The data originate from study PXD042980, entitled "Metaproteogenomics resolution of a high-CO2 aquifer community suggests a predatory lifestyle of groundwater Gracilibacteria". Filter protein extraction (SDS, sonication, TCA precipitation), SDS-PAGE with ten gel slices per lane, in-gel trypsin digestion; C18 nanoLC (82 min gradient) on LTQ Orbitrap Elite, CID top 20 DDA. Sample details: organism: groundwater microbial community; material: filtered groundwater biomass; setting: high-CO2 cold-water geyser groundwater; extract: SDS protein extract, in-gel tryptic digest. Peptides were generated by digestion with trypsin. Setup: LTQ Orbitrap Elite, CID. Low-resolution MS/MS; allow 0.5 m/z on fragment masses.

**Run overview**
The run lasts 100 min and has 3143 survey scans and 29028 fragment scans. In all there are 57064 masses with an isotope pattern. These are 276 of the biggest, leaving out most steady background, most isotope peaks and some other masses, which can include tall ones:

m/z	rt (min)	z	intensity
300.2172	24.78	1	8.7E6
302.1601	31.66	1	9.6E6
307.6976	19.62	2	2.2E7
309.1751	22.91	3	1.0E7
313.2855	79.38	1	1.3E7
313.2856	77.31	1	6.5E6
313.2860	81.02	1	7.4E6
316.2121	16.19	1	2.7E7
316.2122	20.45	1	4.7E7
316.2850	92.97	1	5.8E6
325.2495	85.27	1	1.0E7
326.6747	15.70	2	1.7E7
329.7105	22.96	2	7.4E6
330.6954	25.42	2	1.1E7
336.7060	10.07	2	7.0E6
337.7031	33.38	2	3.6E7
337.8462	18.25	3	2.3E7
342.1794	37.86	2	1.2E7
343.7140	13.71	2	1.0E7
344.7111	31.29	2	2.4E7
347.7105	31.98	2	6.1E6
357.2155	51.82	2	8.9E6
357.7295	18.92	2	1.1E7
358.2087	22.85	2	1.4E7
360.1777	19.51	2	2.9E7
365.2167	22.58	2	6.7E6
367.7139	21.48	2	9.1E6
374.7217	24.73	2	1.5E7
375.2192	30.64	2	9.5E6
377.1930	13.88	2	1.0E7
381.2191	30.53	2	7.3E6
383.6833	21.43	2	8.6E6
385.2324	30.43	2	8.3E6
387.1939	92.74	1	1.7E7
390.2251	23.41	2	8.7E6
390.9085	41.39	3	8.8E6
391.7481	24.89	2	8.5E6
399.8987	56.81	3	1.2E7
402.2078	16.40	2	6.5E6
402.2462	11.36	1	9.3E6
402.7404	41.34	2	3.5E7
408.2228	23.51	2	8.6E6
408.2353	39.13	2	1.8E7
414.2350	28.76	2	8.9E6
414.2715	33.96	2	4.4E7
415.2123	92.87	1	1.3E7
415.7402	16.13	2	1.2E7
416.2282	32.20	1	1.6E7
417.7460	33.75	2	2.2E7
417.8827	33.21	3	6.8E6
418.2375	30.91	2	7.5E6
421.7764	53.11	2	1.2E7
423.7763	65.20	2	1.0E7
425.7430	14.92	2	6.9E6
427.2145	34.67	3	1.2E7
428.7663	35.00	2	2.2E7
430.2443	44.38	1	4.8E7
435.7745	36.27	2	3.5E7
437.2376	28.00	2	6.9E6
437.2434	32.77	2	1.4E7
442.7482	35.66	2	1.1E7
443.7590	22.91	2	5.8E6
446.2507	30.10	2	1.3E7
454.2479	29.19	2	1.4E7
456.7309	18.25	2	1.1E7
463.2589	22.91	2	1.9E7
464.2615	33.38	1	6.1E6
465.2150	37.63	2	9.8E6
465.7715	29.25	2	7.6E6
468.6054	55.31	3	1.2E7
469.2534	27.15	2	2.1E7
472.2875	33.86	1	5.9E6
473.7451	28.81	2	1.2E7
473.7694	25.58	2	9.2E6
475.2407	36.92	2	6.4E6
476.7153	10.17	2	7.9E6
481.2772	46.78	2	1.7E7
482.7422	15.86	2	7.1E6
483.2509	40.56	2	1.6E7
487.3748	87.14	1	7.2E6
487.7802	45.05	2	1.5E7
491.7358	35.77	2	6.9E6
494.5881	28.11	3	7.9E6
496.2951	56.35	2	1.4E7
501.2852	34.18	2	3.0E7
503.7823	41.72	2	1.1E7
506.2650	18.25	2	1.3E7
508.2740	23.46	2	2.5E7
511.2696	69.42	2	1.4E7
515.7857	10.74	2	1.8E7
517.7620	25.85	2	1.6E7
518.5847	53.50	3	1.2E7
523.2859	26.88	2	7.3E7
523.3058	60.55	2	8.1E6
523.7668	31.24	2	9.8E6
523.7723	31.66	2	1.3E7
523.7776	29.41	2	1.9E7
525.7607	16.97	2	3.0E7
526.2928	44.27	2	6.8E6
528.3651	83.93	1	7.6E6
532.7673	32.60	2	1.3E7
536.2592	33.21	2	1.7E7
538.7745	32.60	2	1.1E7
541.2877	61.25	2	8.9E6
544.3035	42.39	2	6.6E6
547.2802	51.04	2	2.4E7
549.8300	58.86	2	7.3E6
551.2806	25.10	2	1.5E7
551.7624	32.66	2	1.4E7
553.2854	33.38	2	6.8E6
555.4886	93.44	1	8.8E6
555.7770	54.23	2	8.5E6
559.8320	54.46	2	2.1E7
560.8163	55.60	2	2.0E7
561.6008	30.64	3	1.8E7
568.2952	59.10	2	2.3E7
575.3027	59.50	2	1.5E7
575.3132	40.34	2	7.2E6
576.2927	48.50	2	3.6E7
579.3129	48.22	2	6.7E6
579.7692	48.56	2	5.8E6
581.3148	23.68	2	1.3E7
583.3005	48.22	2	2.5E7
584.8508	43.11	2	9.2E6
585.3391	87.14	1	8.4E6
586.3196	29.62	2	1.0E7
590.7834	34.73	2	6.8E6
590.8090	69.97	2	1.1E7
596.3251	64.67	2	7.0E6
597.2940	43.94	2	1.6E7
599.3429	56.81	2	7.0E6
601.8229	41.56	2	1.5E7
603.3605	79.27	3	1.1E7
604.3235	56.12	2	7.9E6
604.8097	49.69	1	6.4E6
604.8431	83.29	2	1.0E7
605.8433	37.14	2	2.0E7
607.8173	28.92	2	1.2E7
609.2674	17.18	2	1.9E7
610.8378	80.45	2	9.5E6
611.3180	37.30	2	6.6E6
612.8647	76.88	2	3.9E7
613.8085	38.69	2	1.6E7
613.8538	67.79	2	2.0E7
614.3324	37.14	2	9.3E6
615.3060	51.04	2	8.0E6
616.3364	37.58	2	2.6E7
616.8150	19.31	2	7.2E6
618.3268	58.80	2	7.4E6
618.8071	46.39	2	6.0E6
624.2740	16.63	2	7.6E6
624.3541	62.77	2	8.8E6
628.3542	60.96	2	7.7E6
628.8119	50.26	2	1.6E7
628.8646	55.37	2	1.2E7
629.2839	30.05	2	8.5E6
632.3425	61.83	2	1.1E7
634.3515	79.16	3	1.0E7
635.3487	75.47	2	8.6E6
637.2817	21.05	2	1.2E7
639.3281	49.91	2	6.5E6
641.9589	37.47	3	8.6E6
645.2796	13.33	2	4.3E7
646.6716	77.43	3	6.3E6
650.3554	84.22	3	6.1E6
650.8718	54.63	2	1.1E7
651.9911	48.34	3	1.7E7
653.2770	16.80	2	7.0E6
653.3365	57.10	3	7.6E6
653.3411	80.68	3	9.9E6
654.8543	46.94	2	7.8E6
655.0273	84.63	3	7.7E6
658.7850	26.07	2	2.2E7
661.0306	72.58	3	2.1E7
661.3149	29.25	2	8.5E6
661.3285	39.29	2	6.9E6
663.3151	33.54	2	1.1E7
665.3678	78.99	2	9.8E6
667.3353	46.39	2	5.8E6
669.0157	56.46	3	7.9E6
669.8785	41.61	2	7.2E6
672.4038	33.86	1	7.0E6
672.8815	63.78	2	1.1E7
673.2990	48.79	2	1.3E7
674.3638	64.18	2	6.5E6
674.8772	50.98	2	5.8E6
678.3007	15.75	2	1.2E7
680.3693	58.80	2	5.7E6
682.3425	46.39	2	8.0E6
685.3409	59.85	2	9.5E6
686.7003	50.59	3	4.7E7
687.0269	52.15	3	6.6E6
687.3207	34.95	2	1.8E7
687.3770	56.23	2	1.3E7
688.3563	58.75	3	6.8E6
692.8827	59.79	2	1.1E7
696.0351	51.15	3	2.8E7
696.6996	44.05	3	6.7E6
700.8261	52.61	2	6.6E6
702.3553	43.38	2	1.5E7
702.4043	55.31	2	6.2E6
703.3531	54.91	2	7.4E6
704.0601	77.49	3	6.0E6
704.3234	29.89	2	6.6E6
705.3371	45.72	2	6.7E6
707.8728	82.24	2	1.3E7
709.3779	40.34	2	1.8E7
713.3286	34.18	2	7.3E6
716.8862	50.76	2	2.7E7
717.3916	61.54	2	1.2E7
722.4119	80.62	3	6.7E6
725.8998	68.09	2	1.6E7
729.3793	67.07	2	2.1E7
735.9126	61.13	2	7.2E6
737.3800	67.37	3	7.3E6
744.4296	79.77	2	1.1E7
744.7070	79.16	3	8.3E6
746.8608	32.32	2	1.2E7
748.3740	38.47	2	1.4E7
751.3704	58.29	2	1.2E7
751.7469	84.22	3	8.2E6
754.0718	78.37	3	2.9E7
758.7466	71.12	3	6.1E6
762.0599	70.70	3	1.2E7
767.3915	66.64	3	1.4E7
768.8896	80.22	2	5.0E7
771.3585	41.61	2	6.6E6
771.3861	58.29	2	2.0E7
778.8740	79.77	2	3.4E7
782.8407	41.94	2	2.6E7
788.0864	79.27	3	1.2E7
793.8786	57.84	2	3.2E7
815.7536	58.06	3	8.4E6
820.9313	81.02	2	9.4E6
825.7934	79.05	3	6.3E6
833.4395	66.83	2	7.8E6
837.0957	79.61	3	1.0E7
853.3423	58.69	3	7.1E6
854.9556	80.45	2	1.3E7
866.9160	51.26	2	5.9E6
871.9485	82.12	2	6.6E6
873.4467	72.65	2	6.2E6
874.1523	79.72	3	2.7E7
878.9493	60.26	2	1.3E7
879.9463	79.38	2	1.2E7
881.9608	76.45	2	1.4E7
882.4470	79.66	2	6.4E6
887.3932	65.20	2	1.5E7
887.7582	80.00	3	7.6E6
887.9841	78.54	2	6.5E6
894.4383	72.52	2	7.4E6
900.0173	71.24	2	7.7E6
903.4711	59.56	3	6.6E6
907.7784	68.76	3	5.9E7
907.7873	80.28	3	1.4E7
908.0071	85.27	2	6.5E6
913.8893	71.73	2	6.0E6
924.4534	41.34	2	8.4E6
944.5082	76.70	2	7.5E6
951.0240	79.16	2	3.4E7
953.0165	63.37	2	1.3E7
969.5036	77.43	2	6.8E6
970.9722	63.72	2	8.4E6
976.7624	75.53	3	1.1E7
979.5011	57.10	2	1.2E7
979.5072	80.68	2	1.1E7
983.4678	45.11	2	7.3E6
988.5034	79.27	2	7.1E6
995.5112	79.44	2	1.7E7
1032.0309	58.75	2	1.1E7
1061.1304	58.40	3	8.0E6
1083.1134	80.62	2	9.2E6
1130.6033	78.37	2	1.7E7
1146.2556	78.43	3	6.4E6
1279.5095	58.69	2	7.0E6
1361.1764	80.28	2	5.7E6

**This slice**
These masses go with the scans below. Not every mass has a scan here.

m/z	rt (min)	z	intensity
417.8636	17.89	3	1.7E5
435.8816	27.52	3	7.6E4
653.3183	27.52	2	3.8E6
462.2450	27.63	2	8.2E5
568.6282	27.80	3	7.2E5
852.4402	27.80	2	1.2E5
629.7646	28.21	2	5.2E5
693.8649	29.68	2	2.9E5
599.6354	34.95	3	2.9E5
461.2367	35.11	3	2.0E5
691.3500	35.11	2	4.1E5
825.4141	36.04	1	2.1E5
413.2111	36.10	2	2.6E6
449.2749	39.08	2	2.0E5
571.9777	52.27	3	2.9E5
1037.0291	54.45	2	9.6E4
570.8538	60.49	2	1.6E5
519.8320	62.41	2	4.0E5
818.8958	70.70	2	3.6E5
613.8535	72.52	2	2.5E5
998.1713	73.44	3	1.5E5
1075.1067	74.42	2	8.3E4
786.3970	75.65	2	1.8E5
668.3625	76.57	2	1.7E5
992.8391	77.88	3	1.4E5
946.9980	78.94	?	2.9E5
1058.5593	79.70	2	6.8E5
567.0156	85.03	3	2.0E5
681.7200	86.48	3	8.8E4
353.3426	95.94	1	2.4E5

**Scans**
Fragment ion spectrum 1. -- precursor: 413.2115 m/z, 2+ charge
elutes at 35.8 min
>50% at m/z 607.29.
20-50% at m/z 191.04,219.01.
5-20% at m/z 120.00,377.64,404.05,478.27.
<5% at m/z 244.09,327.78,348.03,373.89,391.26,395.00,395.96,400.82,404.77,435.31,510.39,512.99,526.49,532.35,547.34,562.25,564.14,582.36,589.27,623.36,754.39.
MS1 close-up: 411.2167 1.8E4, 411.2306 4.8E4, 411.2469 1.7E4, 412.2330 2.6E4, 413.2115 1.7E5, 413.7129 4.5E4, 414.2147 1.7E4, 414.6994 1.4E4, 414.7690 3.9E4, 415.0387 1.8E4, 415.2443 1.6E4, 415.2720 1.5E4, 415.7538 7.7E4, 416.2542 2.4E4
Proposed peptide: AFESFPK
Certainty: 99%
Also possible: none in contention
Peak identities: 244.09 [y(2)], 391.26 [y(3)], 478.27 [y(4)], 607.29 [y(5)], 754.39 [y(6)], 377.64 [y(6)²⁺], 219.01 [b(2)], 348.03 [b(3)], 589.27 [y(5)-H2O], 191.04 [a(2)], 404.05 [parent-H2O²⁺], 120.00 [immonium F]

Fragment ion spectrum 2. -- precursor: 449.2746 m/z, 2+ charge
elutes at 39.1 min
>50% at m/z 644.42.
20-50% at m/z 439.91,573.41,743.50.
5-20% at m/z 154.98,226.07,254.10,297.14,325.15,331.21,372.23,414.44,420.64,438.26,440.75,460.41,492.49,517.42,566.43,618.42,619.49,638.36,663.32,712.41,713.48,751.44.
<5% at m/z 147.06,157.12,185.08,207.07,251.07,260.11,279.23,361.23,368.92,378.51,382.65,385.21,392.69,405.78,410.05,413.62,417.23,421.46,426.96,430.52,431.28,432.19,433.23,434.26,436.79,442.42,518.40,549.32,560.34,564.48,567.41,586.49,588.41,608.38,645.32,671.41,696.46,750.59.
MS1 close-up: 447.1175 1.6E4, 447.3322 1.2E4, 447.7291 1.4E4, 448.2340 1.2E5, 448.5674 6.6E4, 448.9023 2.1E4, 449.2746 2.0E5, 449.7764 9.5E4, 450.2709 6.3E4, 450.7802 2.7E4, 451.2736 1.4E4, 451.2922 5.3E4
Proposed peptide: GPVAIEAIK
Certainty: 99%
Also possible: none in contention
Peak identities: 147.06 [y(1)], 260.11 [y(2)], 331.21 [y(3)], 460.41 [y(4)], 573.41 [y(5)], 644.42 [y(6)], 743.50 [y(7)], 372.23 [y(7)²⁺], 420.64 [y(8)²⁺], 154.98 [b(2)], 254.10 [b(3)], 325.15 [b(4)], 438.26 [b(5)], 638.36 [b(7)], 751.44 [b(8)], 549.32 [b(6)-H2O], 226.07 [a(3)], 439.91 [parent-H2O²⁺], 645.32 [y(6) 13C]

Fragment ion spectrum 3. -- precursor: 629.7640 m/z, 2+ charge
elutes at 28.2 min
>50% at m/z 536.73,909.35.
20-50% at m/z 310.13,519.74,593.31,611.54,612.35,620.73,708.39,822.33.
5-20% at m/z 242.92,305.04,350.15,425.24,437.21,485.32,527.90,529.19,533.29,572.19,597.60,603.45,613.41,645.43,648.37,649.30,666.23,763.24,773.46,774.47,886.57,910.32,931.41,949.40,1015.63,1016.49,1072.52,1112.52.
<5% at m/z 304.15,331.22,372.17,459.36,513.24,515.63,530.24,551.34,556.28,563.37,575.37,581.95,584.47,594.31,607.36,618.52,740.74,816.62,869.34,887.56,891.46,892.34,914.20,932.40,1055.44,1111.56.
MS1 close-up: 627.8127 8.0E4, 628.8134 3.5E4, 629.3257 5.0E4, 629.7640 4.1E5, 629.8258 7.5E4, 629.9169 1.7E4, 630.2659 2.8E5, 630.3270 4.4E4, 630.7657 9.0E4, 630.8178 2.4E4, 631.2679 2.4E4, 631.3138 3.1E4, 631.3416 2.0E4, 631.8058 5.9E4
Proposed peptide: DAYSNDPADYK
Certainty: 99%
Also possible: none in contention
Peak identities: 310.13 [y(2)], 425.24 [y(3)], 593.31 [y(5)], 708.39 [y(6)], 822.33 [y(7)], 909.35 [y(8)], 1072.52 [y(9)], 536.73 [y(9)²⁺], 350.15 [b(3)], 437.21 [b(4)], 551.34 [b(5)], 666.23 [b(6)], 763.24 [b(7)], 949.40 [b(9)], 1112.52 [b(10)], 575.37 [y(5)-H2O], 891.46 [y(8)-H2O], 892.34 [y(8)-NH3], 1055.44 [y(9)-NH3], 527.90 [y(9)-H2O²⁺], 533.29 [b(5)-H2O], 649.30 [b(6)-NH3], 931.41 [b(9)-H2O], 620.73 [parent-H2O²⁺], 594.31 [y(5) 13C], 910.32 [y(8) 13C]

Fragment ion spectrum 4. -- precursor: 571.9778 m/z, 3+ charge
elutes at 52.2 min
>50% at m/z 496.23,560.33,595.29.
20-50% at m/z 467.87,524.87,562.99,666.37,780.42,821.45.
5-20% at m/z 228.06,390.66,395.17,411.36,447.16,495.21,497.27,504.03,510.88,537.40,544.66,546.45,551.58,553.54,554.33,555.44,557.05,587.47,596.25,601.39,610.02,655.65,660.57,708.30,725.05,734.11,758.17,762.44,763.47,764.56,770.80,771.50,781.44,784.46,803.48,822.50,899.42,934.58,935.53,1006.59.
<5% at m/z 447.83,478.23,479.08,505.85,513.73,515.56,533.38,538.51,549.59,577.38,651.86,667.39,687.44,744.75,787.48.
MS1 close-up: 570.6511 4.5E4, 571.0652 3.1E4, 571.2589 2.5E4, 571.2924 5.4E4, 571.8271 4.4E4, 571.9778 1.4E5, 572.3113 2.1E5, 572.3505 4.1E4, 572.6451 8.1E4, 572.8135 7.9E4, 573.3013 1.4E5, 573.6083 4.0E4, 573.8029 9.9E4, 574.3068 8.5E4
Proposed peptide: VVHTEAALLNAVTM(ox)TK
Certainty: 99%
Also possible: none in contention
Peak identities: 395.17 [y(3)], 496.23 [y(4)], 595.29 [y(5)], 666.37 [y(6)], 780.42 [y(7)], 390.66 [y(7)²⁺], 447.16 [y(8)²⁺], 1006.59 [y(9)], 504.03 [y(9)²⁺], 708.30 [b(7)], 821.45 [b(8)], 411.36 [b(8)²⁺], 934.58 [b(9)], 467.87 [b(9)²⁺], 524.87 [b(10)²⁺], 560.33 [b(11)²⁺], 610.02 [b(12)²⁺], 660.57 [b(13)²⁺], 734.11 [b(14)²⁺], 784.46 [b(15)²⁺], 478.23 [y(4)-H2O], 577.38 [y(5)-H2O], 762.44 [y(7)-H2O], 803.48 [b(8)-H2O], 497.27 [y(4) 13C], 596.25 [y(5) 13C], 667.39 [y(6) 13C], 781.44 [y(7) 13C], 822.50 [b(8) 13C], 935.53 [b(9) 13C]

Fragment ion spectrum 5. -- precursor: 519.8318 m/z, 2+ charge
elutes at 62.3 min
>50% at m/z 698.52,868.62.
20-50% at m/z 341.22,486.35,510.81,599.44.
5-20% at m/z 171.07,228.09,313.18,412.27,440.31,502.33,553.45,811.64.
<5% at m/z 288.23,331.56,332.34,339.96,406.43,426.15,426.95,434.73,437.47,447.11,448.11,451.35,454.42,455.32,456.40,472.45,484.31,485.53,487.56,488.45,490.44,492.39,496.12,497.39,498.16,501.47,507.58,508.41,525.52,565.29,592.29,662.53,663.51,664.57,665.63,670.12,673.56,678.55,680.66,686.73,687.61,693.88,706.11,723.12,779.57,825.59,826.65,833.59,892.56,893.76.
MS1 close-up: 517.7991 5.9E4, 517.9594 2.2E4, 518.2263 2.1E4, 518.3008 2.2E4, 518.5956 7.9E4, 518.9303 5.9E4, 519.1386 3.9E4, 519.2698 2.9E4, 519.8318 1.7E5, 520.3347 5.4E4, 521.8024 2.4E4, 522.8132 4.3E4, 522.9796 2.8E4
Proposed peptide: AVGLVLPEIK
Certainty: 50%
Also possible: AVGLVLPELK (prob. 50%)
Peak identities, taking the likeliest candidate: 486.35 [y(4)], 599.44 [y(5)], 698.52 [y(6)], 811.64 [y(7)], 868.62 [y(8)], 434.73 [y(8)²⁺], 484.31 [y(9)²⁺], 171.07 [b(2)], 228.09 [b(3)], 341.22 [b(4)], 440.31 [b(5)], 553.45 [b(6)], 779.57 [b(8)], 892.56 [b(9)], 313.18 [a(4)], 525.52 [a(6)], 510.81 [parent-H2O²⁺]

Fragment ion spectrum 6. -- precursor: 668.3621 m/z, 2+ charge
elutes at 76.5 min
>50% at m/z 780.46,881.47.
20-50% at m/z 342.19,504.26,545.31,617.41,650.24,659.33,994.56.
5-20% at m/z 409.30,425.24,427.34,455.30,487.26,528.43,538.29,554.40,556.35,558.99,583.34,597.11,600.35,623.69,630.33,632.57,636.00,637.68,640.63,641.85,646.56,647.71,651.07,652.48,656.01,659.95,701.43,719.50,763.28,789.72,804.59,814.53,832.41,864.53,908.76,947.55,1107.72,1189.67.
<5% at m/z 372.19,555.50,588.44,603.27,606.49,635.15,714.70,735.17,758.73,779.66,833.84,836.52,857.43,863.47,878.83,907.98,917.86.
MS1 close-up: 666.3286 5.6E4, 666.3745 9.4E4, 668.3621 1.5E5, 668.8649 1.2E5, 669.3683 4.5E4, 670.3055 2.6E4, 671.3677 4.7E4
Proposed peptide: LDLLTYLDQNK
Certainty: 99%
Also possible: none in contention
Peak identities: 504.26 [y(4)], 617.41 [y(5)], 780.46 [y(6)], 881.47 [y(7)], 994.56 [y(8)], 1107.72 [y(9)], 554.40 [y(9)²⁺], 342.19 [b(3)], 455.30 [b(4)], 556.35 [b(5)], 719.50 [b(6)], 832.41 [b(7)], 947.55 [b(8)], 1189.67 [b(10)], 372.19 [y(3)-NH3], 487.26 [y(4)-NH3], 600.35 [y(5)-NH3], 863.47 [y(7)-H2O], 864.53 [y(7)-NH3], 545.31 [y(9)-H2O²⁺], 538.29 [b(5)-H2O], 701.43 [b(6)-H2O], 814.53 [b(7)-H2O], 427.34 [a(4)], 659.33 [parent-H2O²⁺]

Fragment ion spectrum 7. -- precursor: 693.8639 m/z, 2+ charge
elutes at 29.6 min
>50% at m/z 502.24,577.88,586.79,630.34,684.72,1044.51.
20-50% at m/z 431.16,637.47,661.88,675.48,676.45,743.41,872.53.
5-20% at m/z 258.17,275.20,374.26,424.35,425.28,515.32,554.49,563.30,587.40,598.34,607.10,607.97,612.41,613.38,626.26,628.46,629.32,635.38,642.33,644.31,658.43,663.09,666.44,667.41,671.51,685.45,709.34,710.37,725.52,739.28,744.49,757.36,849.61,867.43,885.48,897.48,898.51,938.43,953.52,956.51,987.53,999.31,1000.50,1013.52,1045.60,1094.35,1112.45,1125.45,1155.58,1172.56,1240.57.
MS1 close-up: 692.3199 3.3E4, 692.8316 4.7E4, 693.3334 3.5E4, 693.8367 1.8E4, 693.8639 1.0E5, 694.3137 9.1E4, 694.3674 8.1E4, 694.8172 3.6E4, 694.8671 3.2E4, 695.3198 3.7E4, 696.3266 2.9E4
Proposed peptide: LTQGDELQAGVQK
Certainty: 99%
Also possible: none in contention
Peak identities: 275.20 [y(2)], 374.26 [y(3)], 431.16 [y(4)], 502.24 [y(5)], 630.34 [y(6)], 743.41 [y(7)], 872.53 [y(8)], 987.53 [y(9)], 1044.51 [y(10)], 1172.56 [y(11)], 586.79 [y(11)²⁺], 637.47 [y(12)²⁺], 515.32 [b(5)], 644.31 [b(6)], 757.36 [b(7)], 885.48 [b(8)], 956.51 [b(9)], 1013.52 [b(10)], 1112.45 [b(11)], 1240.57 [b(12)], 258.17 [y(2)-NH3], 612.41 [y(6)-H2O], 613.38 [y(6)-NH3], 1155.58 [y(11)-NH3], 577.88 [y(11)-H2O²⁺], 628.46 [y(12)-H2O²⁺], 626.26 [b(6)-H2O], 739.28 [b(7)-H2O], 867.43 [b(8)-H2O], 938.43 [b(9)-H2O], 684.72 [parent-H2O²⁺], 744.49 [y(7) 13C], 1045.60 [y(10) 13C]

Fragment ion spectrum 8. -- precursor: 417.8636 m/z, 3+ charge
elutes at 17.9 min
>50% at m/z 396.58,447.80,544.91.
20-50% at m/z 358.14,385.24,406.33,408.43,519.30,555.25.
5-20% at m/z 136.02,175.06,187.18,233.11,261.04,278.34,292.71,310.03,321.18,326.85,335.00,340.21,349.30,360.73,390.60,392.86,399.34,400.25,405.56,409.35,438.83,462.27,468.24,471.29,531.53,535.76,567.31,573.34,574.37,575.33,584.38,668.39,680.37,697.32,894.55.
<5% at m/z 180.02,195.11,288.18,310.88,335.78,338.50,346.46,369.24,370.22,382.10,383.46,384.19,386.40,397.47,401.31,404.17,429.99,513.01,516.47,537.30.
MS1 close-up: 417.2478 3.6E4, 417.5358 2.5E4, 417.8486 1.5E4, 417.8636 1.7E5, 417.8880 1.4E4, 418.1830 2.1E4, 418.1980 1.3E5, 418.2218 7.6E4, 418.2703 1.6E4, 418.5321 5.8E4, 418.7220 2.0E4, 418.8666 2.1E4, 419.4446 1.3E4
Proposed peptide: YGHPELSM(ox)SSK
Certainty: 90%
Also possible: none in contention
Peak identities: 321.18 [y(3)], 468.24 [y(4)], 555.25 [y(5)], 278.34 [y(5)²⁺], 668.39 [y(6)], 335.00 [y(6)²⁺], 399.34 [y(7)²⁺], 894.55 [y(8)], 447.80 [y(8)²⁺], 516.47 [y(9)²⁺], 544.91 [y(10)²⁺], 358.14 [b(3)], 584.38 [b(5)], 292.71 [b(5)²⁺], 697.32 [b(6)], 349.30 [b(6)²⁺], 392.86 [b(7)²⁺], 438.83 [y(8)-H2O²⁺], 535.76 [y(10)-H2O²⁺], 136.02 [immonium Y]

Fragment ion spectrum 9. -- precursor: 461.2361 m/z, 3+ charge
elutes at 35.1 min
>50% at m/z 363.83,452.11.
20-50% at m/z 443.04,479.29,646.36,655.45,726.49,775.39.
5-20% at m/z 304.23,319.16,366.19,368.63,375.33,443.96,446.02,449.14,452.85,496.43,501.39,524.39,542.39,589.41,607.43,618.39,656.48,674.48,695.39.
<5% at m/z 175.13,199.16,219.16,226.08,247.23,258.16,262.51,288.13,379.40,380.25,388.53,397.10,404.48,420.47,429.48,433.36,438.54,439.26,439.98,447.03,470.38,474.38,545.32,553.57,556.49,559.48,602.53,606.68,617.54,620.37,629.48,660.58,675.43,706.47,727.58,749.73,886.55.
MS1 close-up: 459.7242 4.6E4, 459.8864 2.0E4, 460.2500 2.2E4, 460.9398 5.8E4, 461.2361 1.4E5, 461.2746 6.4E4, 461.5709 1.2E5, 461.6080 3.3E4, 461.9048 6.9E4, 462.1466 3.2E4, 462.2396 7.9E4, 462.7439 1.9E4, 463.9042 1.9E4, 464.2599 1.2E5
Proposed peptide: HDLIQEGDVVEK
Certainty: 98%
Also possible: none in contention
Peak identities: 375.33 [y(3)], 474.38 [y(4)], 646.36 [y(6)], 775.39 [y(7)], 452.11 [y(8)²⁺], 366.19 [b(3)], 479.29 [b(4)], 607.43 [b(5)], 304.23 [b(5)²⁺], 368.63 [b(6)²⁺], 618.39 [b(11)²⁺], 258.16 [y(2)-H2O]

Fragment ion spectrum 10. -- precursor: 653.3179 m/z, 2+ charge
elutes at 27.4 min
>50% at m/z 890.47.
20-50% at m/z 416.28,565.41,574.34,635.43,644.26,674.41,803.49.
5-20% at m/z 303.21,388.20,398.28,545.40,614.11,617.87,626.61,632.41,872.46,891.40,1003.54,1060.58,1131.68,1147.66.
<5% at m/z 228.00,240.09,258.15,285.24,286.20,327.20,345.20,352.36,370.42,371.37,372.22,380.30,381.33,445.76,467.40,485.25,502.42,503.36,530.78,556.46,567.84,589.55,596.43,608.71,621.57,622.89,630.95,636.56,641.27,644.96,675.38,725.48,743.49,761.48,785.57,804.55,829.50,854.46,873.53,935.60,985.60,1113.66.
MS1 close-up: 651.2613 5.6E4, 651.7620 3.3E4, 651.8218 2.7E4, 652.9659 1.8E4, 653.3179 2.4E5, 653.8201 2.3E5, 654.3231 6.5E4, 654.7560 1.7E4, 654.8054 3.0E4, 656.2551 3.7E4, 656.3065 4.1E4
Proposed peptide: ASSGLSEEEIQR
Certainty: 99%
Also possible: none in contention
Peak identities: 545.40 [y(4)], 674.41 [y(5)], 803.49 [y(6)], 890.47 [y(7)], 502.42 [y(8)²⁺], 1060.58 [y(9)], 1147.66 [y(10)], 574.34 [y(10)²⁺], 617.87 [y(11)²⁺], 503.36 [b(6)], 632.41 [b(7)], 761.48 [b(8)], 1131.68 [b(11)], 565.41 [y(10)-H2O²⁺], 485.25 [b(6)-H2O], 743.49 [b(8)-H2O], 388.20 [a(5)], 303.21 [b(4) or y(2)], 398.28 [b(5)-H2O or y(3)-H2O], 416.28 [b(5) or y(3)], 872.46 [b(9)-H2O or y(7)-H2O], 1003.54 [y(8) or b(10)], 644.26 [parent-H2O²⁺], 675.38 [y(5) 13C], 804.55 [y(6) 13C], 891.40 [y(7) 13C]

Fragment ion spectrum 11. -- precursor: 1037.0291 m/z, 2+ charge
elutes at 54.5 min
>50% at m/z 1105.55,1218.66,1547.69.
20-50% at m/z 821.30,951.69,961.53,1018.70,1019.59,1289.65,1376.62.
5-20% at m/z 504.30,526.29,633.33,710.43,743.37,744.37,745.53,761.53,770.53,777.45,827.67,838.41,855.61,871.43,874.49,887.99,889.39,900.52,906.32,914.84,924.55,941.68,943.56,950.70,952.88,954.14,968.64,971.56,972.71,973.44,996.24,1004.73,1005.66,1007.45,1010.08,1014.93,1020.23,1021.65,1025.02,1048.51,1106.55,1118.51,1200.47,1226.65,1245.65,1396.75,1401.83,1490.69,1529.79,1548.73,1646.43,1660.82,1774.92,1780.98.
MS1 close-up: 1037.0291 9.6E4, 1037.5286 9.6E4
Proposed peptide: INANIGNSALGSSIQEEVEK
Certainty: 99%
Also possible: none in contention
Peak identities: 504.30 [y(4)], 633.33 [y(5)], 761.53 [y(6)], 874.49 [y(7)], 961.53 [y(8)], 1048.51 [y(9)], 1105.55 [y(10)], 1218.66 [y(11)], 1289.65 [y(12)], 1376.62 [y(13)], 1490.69 [y(14)], 1547.69 [y(15)], 1660.82 [y(16)], 1774.92 [y(17)], 887.99 [y(17)²⁺], 526.29 [b(5)], 855.61 [b(9)], 968.64 [b(10)], 743.37 [y(6)-H2O], 744.37 [y(6)-NH3], 943.56 [y(8)-H2O], 1529.79 [y(15)-H2O], 971.56 [y(19)-H2O²⁺], 838.41 [b(9)-NH3], 1007.45 [b(11)-H2O], 1780.98 [b(18)-NH3], 1106.55 [y(10) 13C], 1548.73 [y(15) 13C]

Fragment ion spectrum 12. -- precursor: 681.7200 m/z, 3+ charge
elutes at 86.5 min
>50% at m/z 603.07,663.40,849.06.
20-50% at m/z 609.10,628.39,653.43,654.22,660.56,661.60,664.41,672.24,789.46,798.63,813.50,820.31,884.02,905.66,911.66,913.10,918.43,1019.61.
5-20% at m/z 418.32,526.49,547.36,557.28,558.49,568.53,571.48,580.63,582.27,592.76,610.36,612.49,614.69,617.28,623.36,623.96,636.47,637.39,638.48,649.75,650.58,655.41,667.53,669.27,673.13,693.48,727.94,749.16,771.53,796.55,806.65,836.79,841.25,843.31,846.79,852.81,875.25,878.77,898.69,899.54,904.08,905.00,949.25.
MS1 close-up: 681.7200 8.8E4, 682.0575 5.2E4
Proposed peptide: FAPVAAAGILLTEELEALSK
Certainty: 99%
Also possible: none in contention
Peak identities: 418.32 [y(4)], 547.36 [y(5)], 660.56 [y(6)], 789.46 [y(7)], 1019.61 [y(9)], 623.36 [y(11)²⁺], 913.10 [y(18)²⁺], 557.28 [b(6)], 628.39 [b(7)], 911.66 [b(10)], 749.16 [b(15)²⁺], 813.50 [b(16)²⁺], 849.06 [b(17)²⁺], 905.66 [b(18)²⁺], 771.53 [y(7)-H2O]

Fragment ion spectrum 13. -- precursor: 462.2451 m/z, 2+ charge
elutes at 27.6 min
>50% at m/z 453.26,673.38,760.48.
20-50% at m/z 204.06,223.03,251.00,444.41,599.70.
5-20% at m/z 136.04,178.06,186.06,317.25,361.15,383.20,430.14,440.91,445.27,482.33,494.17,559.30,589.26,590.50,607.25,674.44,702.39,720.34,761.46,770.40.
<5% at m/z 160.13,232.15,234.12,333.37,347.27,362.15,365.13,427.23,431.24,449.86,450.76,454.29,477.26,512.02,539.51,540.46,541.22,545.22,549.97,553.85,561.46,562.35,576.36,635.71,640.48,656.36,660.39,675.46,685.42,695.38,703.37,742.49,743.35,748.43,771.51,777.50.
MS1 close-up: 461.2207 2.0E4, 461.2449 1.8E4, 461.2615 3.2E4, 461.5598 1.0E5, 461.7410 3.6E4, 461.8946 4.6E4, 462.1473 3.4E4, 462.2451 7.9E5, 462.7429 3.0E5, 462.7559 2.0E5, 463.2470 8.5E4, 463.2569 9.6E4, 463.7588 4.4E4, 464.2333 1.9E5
Proposed peptide: YSNEIIGK
Certainty: 98%
Also possible: none in contention
Peak identities: 204.06 [y(2)], 317.25 [y(3)], 430.14 [y(4)], 559.30 [y(5)], 673.38 [y(6)], 760.48 [y(7)], 251.00 [b(2)], 365.13 [b(3)], 494.17 [b(4)], 607.25 [b(5)], 720.34 [b(6)], 777.50 [b(7)], 186.06 [y(2)-H2O], 656.36 [y(6)-NH3], 589.26 [b(5)-H2O], 702.39 [b(6)-H2O], 223.03 [a(2)], 453.26 [parent-H2O²⁺], 431.24 [y(4) 13C], 674.44 [y(6) 13C], 761.46 [y(7) 13C]

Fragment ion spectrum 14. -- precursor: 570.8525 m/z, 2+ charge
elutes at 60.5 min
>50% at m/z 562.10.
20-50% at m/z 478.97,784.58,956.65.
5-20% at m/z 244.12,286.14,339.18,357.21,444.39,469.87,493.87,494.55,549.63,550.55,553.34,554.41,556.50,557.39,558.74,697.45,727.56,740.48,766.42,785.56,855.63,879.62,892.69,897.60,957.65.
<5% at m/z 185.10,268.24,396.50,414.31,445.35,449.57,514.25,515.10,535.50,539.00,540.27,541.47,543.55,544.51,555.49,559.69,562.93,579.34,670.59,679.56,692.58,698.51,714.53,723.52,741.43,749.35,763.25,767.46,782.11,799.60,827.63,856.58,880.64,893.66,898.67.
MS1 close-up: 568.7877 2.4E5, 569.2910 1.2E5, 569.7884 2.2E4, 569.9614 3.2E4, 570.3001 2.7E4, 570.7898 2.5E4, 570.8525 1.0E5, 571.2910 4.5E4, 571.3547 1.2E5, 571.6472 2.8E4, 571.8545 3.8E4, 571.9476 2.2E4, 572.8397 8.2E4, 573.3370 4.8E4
Proposed peptide: ALTAGGILSLPK
Certainty: 50%
Also possible: AITAGGLLSLPK (prob. 50%)
Peak identities, taking the likeliest candidate: 244.12 [y(2)], 444.39 [y(4)], 557.39 [y(5)], 670.59 [y(6)], 727.56 [y(7)], 784.58 [y(8)], 855.63 [y(9)], 956.65 [y(10)], 478.97 [y(10)²⁺], 185.10 [b(2)], 286.14 [b(3)], 414.31 [b(5)], 697.45 [b(8)], 897.60 [b(10)], 268.24 [b(3)-H2O], 339.18 [b(4)-H2O], 679.56 [b(8)-H2O], 879.62 [b(10)-H2O], 357.21 [y(3) or b(4)], 562.10 [parent-H2O²⁺], 445.35 [y(4) 13C], 698.51 [b(8) 13C], 785.56 [y(8) 13C], 856.58 [y(9) 13C], 880.64 [b(10)-H2O 13C], 898.67 [b(10) 13C], 957.65 [y(10) 13C]

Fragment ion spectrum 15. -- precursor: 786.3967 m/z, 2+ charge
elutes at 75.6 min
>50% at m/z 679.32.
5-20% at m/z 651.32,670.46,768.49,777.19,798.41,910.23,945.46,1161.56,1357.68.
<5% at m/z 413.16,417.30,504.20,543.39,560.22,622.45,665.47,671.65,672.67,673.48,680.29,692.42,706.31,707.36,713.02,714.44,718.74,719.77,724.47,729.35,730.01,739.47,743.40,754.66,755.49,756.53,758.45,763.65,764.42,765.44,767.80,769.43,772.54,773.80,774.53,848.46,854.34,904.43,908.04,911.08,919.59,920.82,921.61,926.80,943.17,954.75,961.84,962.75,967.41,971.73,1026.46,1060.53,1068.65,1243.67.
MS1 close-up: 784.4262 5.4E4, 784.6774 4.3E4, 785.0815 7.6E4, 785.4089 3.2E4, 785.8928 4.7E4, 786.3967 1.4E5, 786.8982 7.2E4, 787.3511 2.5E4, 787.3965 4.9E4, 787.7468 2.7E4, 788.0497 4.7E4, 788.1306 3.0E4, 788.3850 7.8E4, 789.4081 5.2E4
Proposed peptide: ITPVTDFFFSGANR
Certainty: 99%
Also possible: none in contention
Peak identities: 417.30 [y(4)], 504.20 [y(5)], 651.32 [y(6)], 798.41 [y(7)], 945.46 [y(8)], 1060.53 [y(9)], 1161.56 [y(10)], 1357.68 [y(12)], 679.32 [y(12)²⁺], 730.01 [y(13)²⁺], 774.53 [b(7)], 921.61 [b(8)], 1068.65 [b(9)], 1243.67 [y(11)-NH3], 670.46 [y(12)-H2O²⁺], 756.53 [b(7)-H2O], 777.19 [parent-H2O²⁺]

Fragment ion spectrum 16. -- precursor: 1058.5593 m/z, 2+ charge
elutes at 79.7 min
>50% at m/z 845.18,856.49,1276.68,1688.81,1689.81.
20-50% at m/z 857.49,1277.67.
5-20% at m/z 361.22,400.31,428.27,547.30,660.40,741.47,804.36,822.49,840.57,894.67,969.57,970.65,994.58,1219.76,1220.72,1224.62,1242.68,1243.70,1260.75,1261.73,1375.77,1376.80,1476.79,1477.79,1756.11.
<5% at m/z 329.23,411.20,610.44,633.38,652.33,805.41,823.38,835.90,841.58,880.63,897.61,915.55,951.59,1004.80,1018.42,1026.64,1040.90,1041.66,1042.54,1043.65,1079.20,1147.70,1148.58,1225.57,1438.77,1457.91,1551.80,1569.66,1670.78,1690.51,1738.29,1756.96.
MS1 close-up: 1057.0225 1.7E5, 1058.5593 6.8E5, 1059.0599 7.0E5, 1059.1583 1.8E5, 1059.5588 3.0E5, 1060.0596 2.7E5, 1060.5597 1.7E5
Proposed peptide: TLNVPDTVGYSIPVLWGER
Certainty: 99%
Also possible: none in contention
Peak identities: 361.22 [y(3)], 547.30 [y(4)], 660.40 [y(5)], 856.49 [y(7)], 969.57 [y(8)], 1219.76 [y(10)], 610.44 [y(10)²⁺], 1276.68 [y(11)], 1375.77 [y(12)], 1476.79 [y(13)], 1688.81 [y(15)], 845.18 [y(15)²⁺], 894.67 [y(16)²⁺], 329.23 [b(3)], 428.27 [b(4)], 840.57 [b(8)], 897.61 [b(9)], 1147.70 [b(11)], 1260.75 [b(12)], 1756.11 [b(16)], 411.20 [b(4)-NH3], 822.49 [b(8)-H2O], 1043.65 [b(10)-NH3], 1242.68 [b(12)-H2O], 1438.77 [b(14)-H2O], 1551.80 [b(15)-H2O], 400.31 [a(4)], 841.58 [b(8) 13C], 857.49 [y(7) 13C], 970.65 [y(8) 13C], 1220.72 [y(10) 13C], 1243.70 [b(12)-H2O 13C], 1261.73 [b(12) 13C], 1277.67 [y(11) 13C], 1376.80 [y(12) 13C], 1477.79 [y(13) 13C], 1689.81 [y(15) 13C], 1756.96 [b(16) 13C]

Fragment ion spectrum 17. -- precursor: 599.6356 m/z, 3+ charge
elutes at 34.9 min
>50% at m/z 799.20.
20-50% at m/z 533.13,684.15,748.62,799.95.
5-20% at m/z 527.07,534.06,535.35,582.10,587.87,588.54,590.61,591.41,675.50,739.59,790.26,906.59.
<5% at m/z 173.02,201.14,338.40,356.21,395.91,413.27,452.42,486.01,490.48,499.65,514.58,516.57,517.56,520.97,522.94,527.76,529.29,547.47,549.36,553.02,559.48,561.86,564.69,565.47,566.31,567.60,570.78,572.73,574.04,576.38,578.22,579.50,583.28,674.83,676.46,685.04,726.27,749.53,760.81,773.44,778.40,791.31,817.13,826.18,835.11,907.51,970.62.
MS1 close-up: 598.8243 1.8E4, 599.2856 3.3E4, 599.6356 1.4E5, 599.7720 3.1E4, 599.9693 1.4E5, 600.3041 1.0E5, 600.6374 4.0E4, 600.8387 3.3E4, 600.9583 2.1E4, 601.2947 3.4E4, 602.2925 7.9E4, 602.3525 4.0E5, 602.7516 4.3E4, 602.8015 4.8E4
Proposed peptide: SLTEYGDKIDAAEKEK
Certainty: 99%
Also possible: none in contention
Peak identities: 533.13 [y(4)], 790.26 [y(7)], 684.15 [y(12)²⁺], 748.62 [y(13)²⁺], 799.20 [y(14)²⁺], 201.14 [b(2)], 527.07 [y(14)-H2O³⁺], 173.02 [a(2)], 534.06 [y(4) 13C], 791.31 [y(7) 13C]

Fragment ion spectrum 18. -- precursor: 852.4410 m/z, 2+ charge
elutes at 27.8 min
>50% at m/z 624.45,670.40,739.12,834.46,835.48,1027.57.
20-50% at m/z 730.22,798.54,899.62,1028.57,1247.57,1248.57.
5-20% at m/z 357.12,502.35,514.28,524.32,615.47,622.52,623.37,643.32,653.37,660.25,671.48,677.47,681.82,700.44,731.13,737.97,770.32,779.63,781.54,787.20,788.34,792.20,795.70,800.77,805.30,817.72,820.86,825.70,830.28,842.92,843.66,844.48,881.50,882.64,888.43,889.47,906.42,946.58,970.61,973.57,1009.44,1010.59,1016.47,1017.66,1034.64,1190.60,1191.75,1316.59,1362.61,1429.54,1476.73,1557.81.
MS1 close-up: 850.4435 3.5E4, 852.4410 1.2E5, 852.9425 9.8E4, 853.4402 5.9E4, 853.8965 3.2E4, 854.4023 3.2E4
Proposed peptide: NINDGYGATAPKNLQK
Certainty: 98%
Also possible: none in contention
Peak identities: 502.35 [y(4)], 798.54 [y(7)], 899.62 [y(8)], 970.61 [y(9)], 1027.57 [y(10)], 1190.60 [y(11)], 1247.57 [y(12)], 624.45 [y(12)²⁺], 1362.61 [y(13)], 681.82 [y(13)²⁺], 1476.73 [y(14)], 739.12 [y(14)²⁺], 795.70 [y(15)²⁺], 514.28 [b(5)], 677.47 [b(6)], 805.30 [b(8)], 906.42 [b(9)], 1316.59 [b(13)], 1429.54 [b(14)], 1557.81 [b(15)], 779.63 [b(15)²⁺], 781.54 [y(7)-NH3], 881.50 [y(8)-H2O], 1009.44 [y(10)-H2O], 1010.59 [y(10)-NH3], 615.47 [y(12)-H2O²⁺], 660.25 [b(6)-NH3], 788.34 [b(8)-NH3], 888.43 [b(9)-H2O], 889.47 [b(9)-NH3], 843.66 [parent-H2O²⁺], 1028.57 [y(10) 13C], 1191.75 [y(11) 13C], 1248.57 [y(12) 13C]

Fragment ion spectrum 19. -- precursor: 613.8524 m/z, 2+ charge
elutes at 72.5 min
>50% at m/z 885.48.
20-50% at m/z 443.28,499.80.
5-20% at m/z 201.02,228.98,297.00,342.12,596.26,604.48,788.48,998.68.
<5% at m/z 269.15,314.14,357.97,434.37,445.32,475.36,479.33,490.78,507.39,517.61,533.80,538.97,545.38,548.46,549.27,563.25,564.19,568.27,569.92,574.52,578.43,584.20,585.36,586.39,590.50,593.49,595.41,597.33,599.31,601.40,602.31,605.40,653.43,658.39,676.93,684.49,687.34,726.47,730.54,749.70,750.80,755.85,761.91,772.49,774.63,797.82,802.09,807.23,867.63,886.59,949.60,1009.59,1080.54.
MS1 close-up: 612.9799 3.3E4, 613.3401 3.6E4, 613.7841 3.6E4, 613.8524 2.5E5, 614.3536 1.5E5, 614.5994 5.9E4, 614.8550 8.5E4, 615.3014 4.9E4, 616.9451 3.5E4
Proposed peptide: DLLPTLEQVAK
Certainty: 99%
Also possible: none in contention
Peak identities: 687.34 [y(6)], 788.48 [y(7)], 885.48 [y(8)], 443.28 [y(8)²⁺], 998.68 [y(9)], 499.80 [y(9)²⁺], 228.98 [b(2)], 342.12 [b(3)], 1009.59 [b(9)], 1080.54 [b(10)], 314.14 [a(3)], 201.02 [a(2) or y(2)-NH3], 886.59 [y(8) 13C]

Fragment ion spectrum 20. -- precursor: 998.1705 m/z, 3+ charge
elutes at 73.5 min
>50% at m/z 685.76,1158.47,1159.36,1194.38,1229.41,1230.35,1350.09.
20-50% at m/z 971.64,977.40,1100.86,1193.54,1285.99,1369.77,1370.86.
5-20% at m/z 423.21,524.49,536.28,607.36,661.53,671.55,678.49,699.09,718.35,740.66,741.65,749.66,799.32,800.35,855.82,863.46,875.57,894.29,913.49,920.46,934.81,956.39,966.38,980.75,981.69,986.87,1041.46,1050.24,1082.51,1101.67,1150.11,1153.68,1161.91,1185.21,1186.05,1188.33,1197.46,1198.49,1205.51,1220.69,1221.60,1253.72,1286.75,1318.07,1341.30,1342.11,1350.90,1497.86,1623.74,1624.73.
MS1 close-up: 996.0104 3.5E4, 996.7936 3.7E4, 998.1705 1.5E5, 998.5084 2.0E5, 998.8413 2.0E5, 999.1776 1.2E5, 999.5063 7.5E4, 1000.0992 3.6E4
Proposed peptide: FM(ox)QLAADTNM(ox)QLVQPTTASQIFHVLR
Certainty: 99%
Also possible: none in contention
Peak identities: 524.49 [y(4)], 671.55 [y(5)], 1369.77 [y(12)], 685.76 [y(12)²⁺], 1497.86 [y(13)], 749.66 [y(13)²⁺], 799.32 [y(14)²⁺], 855.82 [y(15)²⁺], 1050.24 [y(18)²⁺], 1100.86 [y(19)²⁺], 1158.47 [y(20)²⁺], 1193.54 [y(21)²⁺], 1229.41 [y(22)²⁺], 1285.99 [y(23)²⁺], 1350.09 [y(24)²⁺], 423.21 [b(3)], 536.28 [b(4)], 607.36 [b(5)], 678.49 [b(6)], 699.09 [b(12)²⁺], 1623.74 [b(14)], 1161.91 [b(21)²⁺], 1153.68 [y(10)-H2O], 1370.86 [y(12) 13C], 1624.73 [b(14) 13C]

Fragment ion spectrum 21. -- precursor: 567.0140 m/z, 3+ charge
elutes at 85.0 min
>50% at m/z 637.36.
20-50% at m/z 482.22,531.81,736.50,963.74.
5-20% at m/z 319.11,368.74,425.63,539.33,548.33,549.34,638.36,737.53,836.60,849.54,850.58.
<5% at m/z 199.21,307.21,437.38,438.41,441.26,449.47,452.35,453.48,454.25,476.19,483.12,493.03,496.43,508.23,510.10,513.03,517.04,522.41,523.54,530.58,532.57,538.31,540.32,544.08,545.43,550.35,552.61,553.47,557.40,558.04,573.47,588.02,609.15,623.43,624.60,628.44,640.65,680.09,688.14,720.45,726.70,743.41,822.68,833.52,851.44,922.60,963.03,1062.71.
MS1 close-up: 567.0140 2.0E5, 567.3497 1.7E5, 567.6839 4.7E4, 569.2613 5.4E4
Proposed peptide: IINIVALLIVPVM(ox)M(ox)K
Certainty: 99%
Also possible: none in contention
Peak identities: 637.36 [y(5)], 319.11 [y(5)²⁺], 736.50 [y(6)], 368.74 [y(6)²⁺], 849.54 [y(7)], 538.31 [y(9)²⁺], 680.09 [y(12)²⁺], 454.25 [b(4)], 624.60 [b(6)], 850.58 [b(8)], 963.74 [b(9)], 1062.71 [b(10)], 531.81 [b(10)²⁺], 199.21 [a(2)], 425.63 [y(7)²⁺ or b(8)²⁺], 482.22 [y(8)²⁺ or b(9)²⁺], 638.36 [y(5) 13C], 851.44 [b(8) 13C]

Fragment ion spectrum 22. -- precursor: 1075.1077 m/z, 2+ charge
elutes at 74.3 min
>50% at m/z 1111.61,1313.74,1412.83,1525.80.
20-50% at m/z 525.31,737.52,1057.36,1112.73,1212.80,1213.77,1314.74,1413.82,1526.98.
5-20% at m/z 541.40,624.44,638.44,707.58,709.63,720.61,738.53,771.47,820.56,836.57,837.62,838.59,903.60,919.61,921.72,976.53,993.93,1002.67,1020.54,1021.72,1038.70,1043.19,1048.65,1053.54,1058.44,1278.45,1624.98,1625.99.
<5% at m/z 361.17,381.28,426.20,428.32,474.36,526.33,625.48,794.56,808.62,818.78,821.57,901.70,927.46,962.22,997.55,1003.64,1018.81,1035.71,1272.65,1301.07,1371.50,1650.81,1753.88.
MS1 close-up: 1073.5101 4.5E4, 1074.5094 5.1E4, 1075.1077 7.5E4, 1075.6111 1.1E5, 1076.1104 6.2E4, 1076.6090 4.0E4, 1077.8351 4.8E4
Proposed peptide: VPVTGAVIVTTPQDIALIDAR
Certainty: 45%
Also possible: VPVTGAVIVTTPQDIALLDAR (prob. 45%)
Peak identities, taking the likeliest candidate: 361.17 [y(3)], 474.36 [y(4)], 771.47 [y(7)], 1111.61 [y(10)], 1212.80 [y(11)], 1313.74 [y(12)], 1412.83 [y(13)], 1525.80 [y(14)], 1624.98 [y(15)], 525.31 [b(6)], 624.44 [b(7)], 737.52 [b(8)], 836.57 [b(9)], 1038.70 [b(11)], 997.55 [y(9)-NH3], 919.61 [b(10)-H2O], 1020.54 [b(11)-H2O], 709.63 [a(8)], 808.62 [a(9)], 526.33 [b(6) 13C], 625.48 [b(7) 13C], 738.53 [b(8) 13C], 837.62 [b(9) 13C], 1021.72 [b(11)-H2O 13C], 1112.73 [y(10) 13C], 1213.77 [y(11) 13C], 1314.74 [y(12) 13C], 1413.82 [y(13) 13C], 1526.98 [y(14) 13C], 1625.99 [y(15) 13C]

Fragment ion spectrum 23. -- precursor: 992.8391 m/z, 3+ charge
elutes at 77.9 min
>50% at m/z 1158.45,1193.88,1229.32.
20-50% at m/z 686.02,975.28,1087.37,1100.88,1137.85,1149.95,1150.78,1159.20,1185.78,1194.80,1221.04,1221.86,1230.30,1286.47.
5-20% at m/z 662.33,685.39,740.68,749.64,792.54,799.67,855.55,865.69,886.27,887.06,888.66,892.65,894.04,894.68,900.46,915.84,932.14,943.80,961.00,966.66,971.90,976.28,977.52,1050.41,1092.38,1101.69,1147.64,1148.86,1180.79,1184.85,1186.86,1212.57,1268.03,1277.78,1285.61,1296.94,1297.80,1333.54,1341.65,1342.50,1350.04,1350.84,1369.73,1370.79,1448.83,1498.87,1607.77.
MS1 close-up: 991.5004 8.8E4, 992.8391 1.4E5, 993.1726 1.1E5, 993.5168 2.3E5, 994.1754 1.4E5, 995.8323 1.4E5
Compared with scan 20, this peptide measures about 15.99 Da lighter. The peaks in common include that scan's y(15)²⁺, y(18)²⁺, y(19)²⁺, y(20)²⁺, y(21)²⁺, y(22)²⁺, y(23)²⁺ and y(24)²⁺. Moved by the same mass: that scan's b(6) to 662.33, b(14) to 1607.77.
Proposed peptide: FMQLAADTNM(ox)QLVQPTTASQIFHVLR
Certainty: 75%
Also possible: FM(ox)QLAADTNMQLVQPTTASQIFHVLR (prob. 15%)
Peak identities, taking the likeliest candidate: 1369.73 [y(12)], 685.39 [y(12)²⁺], 749.64 [y(13)²⁺], 855.55 [y(15)²⁺], 1050.41 [y(18)²⁺], 1100.88 [y(19)²⁺], 1158.45 [y(20)²⁺], 1193.88 [y(21)²⁺], 1229.32 [y(22)²⁺], 1285.61 [y(23)²⁺], 1350.04 [y(24)²⁺], 900.46 [y(24)³⁺], 662.33 [b(6)], 1607.77 [b(14)], 740.68 [b(13)²⁺ or y(13)-H2O²⁺], 1370.79 [y(12) 13C]

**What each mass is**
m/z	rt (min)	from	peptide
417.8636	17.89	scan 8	YGHPELSM(ox)SSK
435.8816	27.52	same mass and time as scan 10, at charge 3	ASSGLSEEEIQR
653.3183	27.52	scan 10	ASSGLSEEEIQR
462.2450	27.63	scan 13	YSNEIIGK
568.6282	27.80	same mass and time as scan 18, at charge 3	NINDGYGATAPKNLQK
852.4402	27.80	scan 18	NINDGYGATAPKNLQK
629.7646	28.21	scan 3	DAYSNDPADYK
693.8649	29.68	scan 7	LTQGDELQAGVQK
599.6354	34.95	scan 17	SLTEYGDKIDAAEKEK
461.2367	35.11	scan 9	HDLIQEGDVVEK
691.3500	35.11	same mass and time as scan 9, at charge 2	HDLIQEGDVVEK
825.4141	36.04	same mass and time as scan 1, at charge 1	AFESFPK
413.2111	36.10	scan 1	AFESFPK
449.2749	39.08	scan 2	GPVAIEAIK
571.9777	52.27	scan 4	VVHTEAALLNAVTM(ox)TK
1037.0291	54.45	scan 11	INANIGNSALGSSIQEEVEK
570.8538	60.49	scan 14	ALTAGGILSLPK (I or L uncertain)
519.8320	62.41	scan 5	AVGLVLPEIK (I or L uncertain)
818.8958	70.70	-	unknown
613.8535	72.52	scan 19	DLLPTLEQVAK
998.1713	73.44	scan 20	FM(ox)QLAADTNM(ox)QLVQPTTASQIFHVLR
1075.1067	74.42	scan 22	VPVTGAVIVTTPQDIALIDAR (I or L uncertain)
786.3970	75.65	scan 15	ITPVTDFFFSGANR
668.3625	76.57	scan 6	LDLLTYLDQNK
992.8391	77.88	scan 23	FMQLAADTNM(ox)QLVQPTTASQIFHVLR (site uncertain)
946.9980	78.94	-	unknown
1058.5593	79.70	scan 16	TLNVPDTVGYSIPVLWGER
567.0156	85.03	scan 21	IINIVALLIVPVM(ox)M(ox)K
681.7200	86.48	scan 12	FAPVAAAGILLTEELEALSK
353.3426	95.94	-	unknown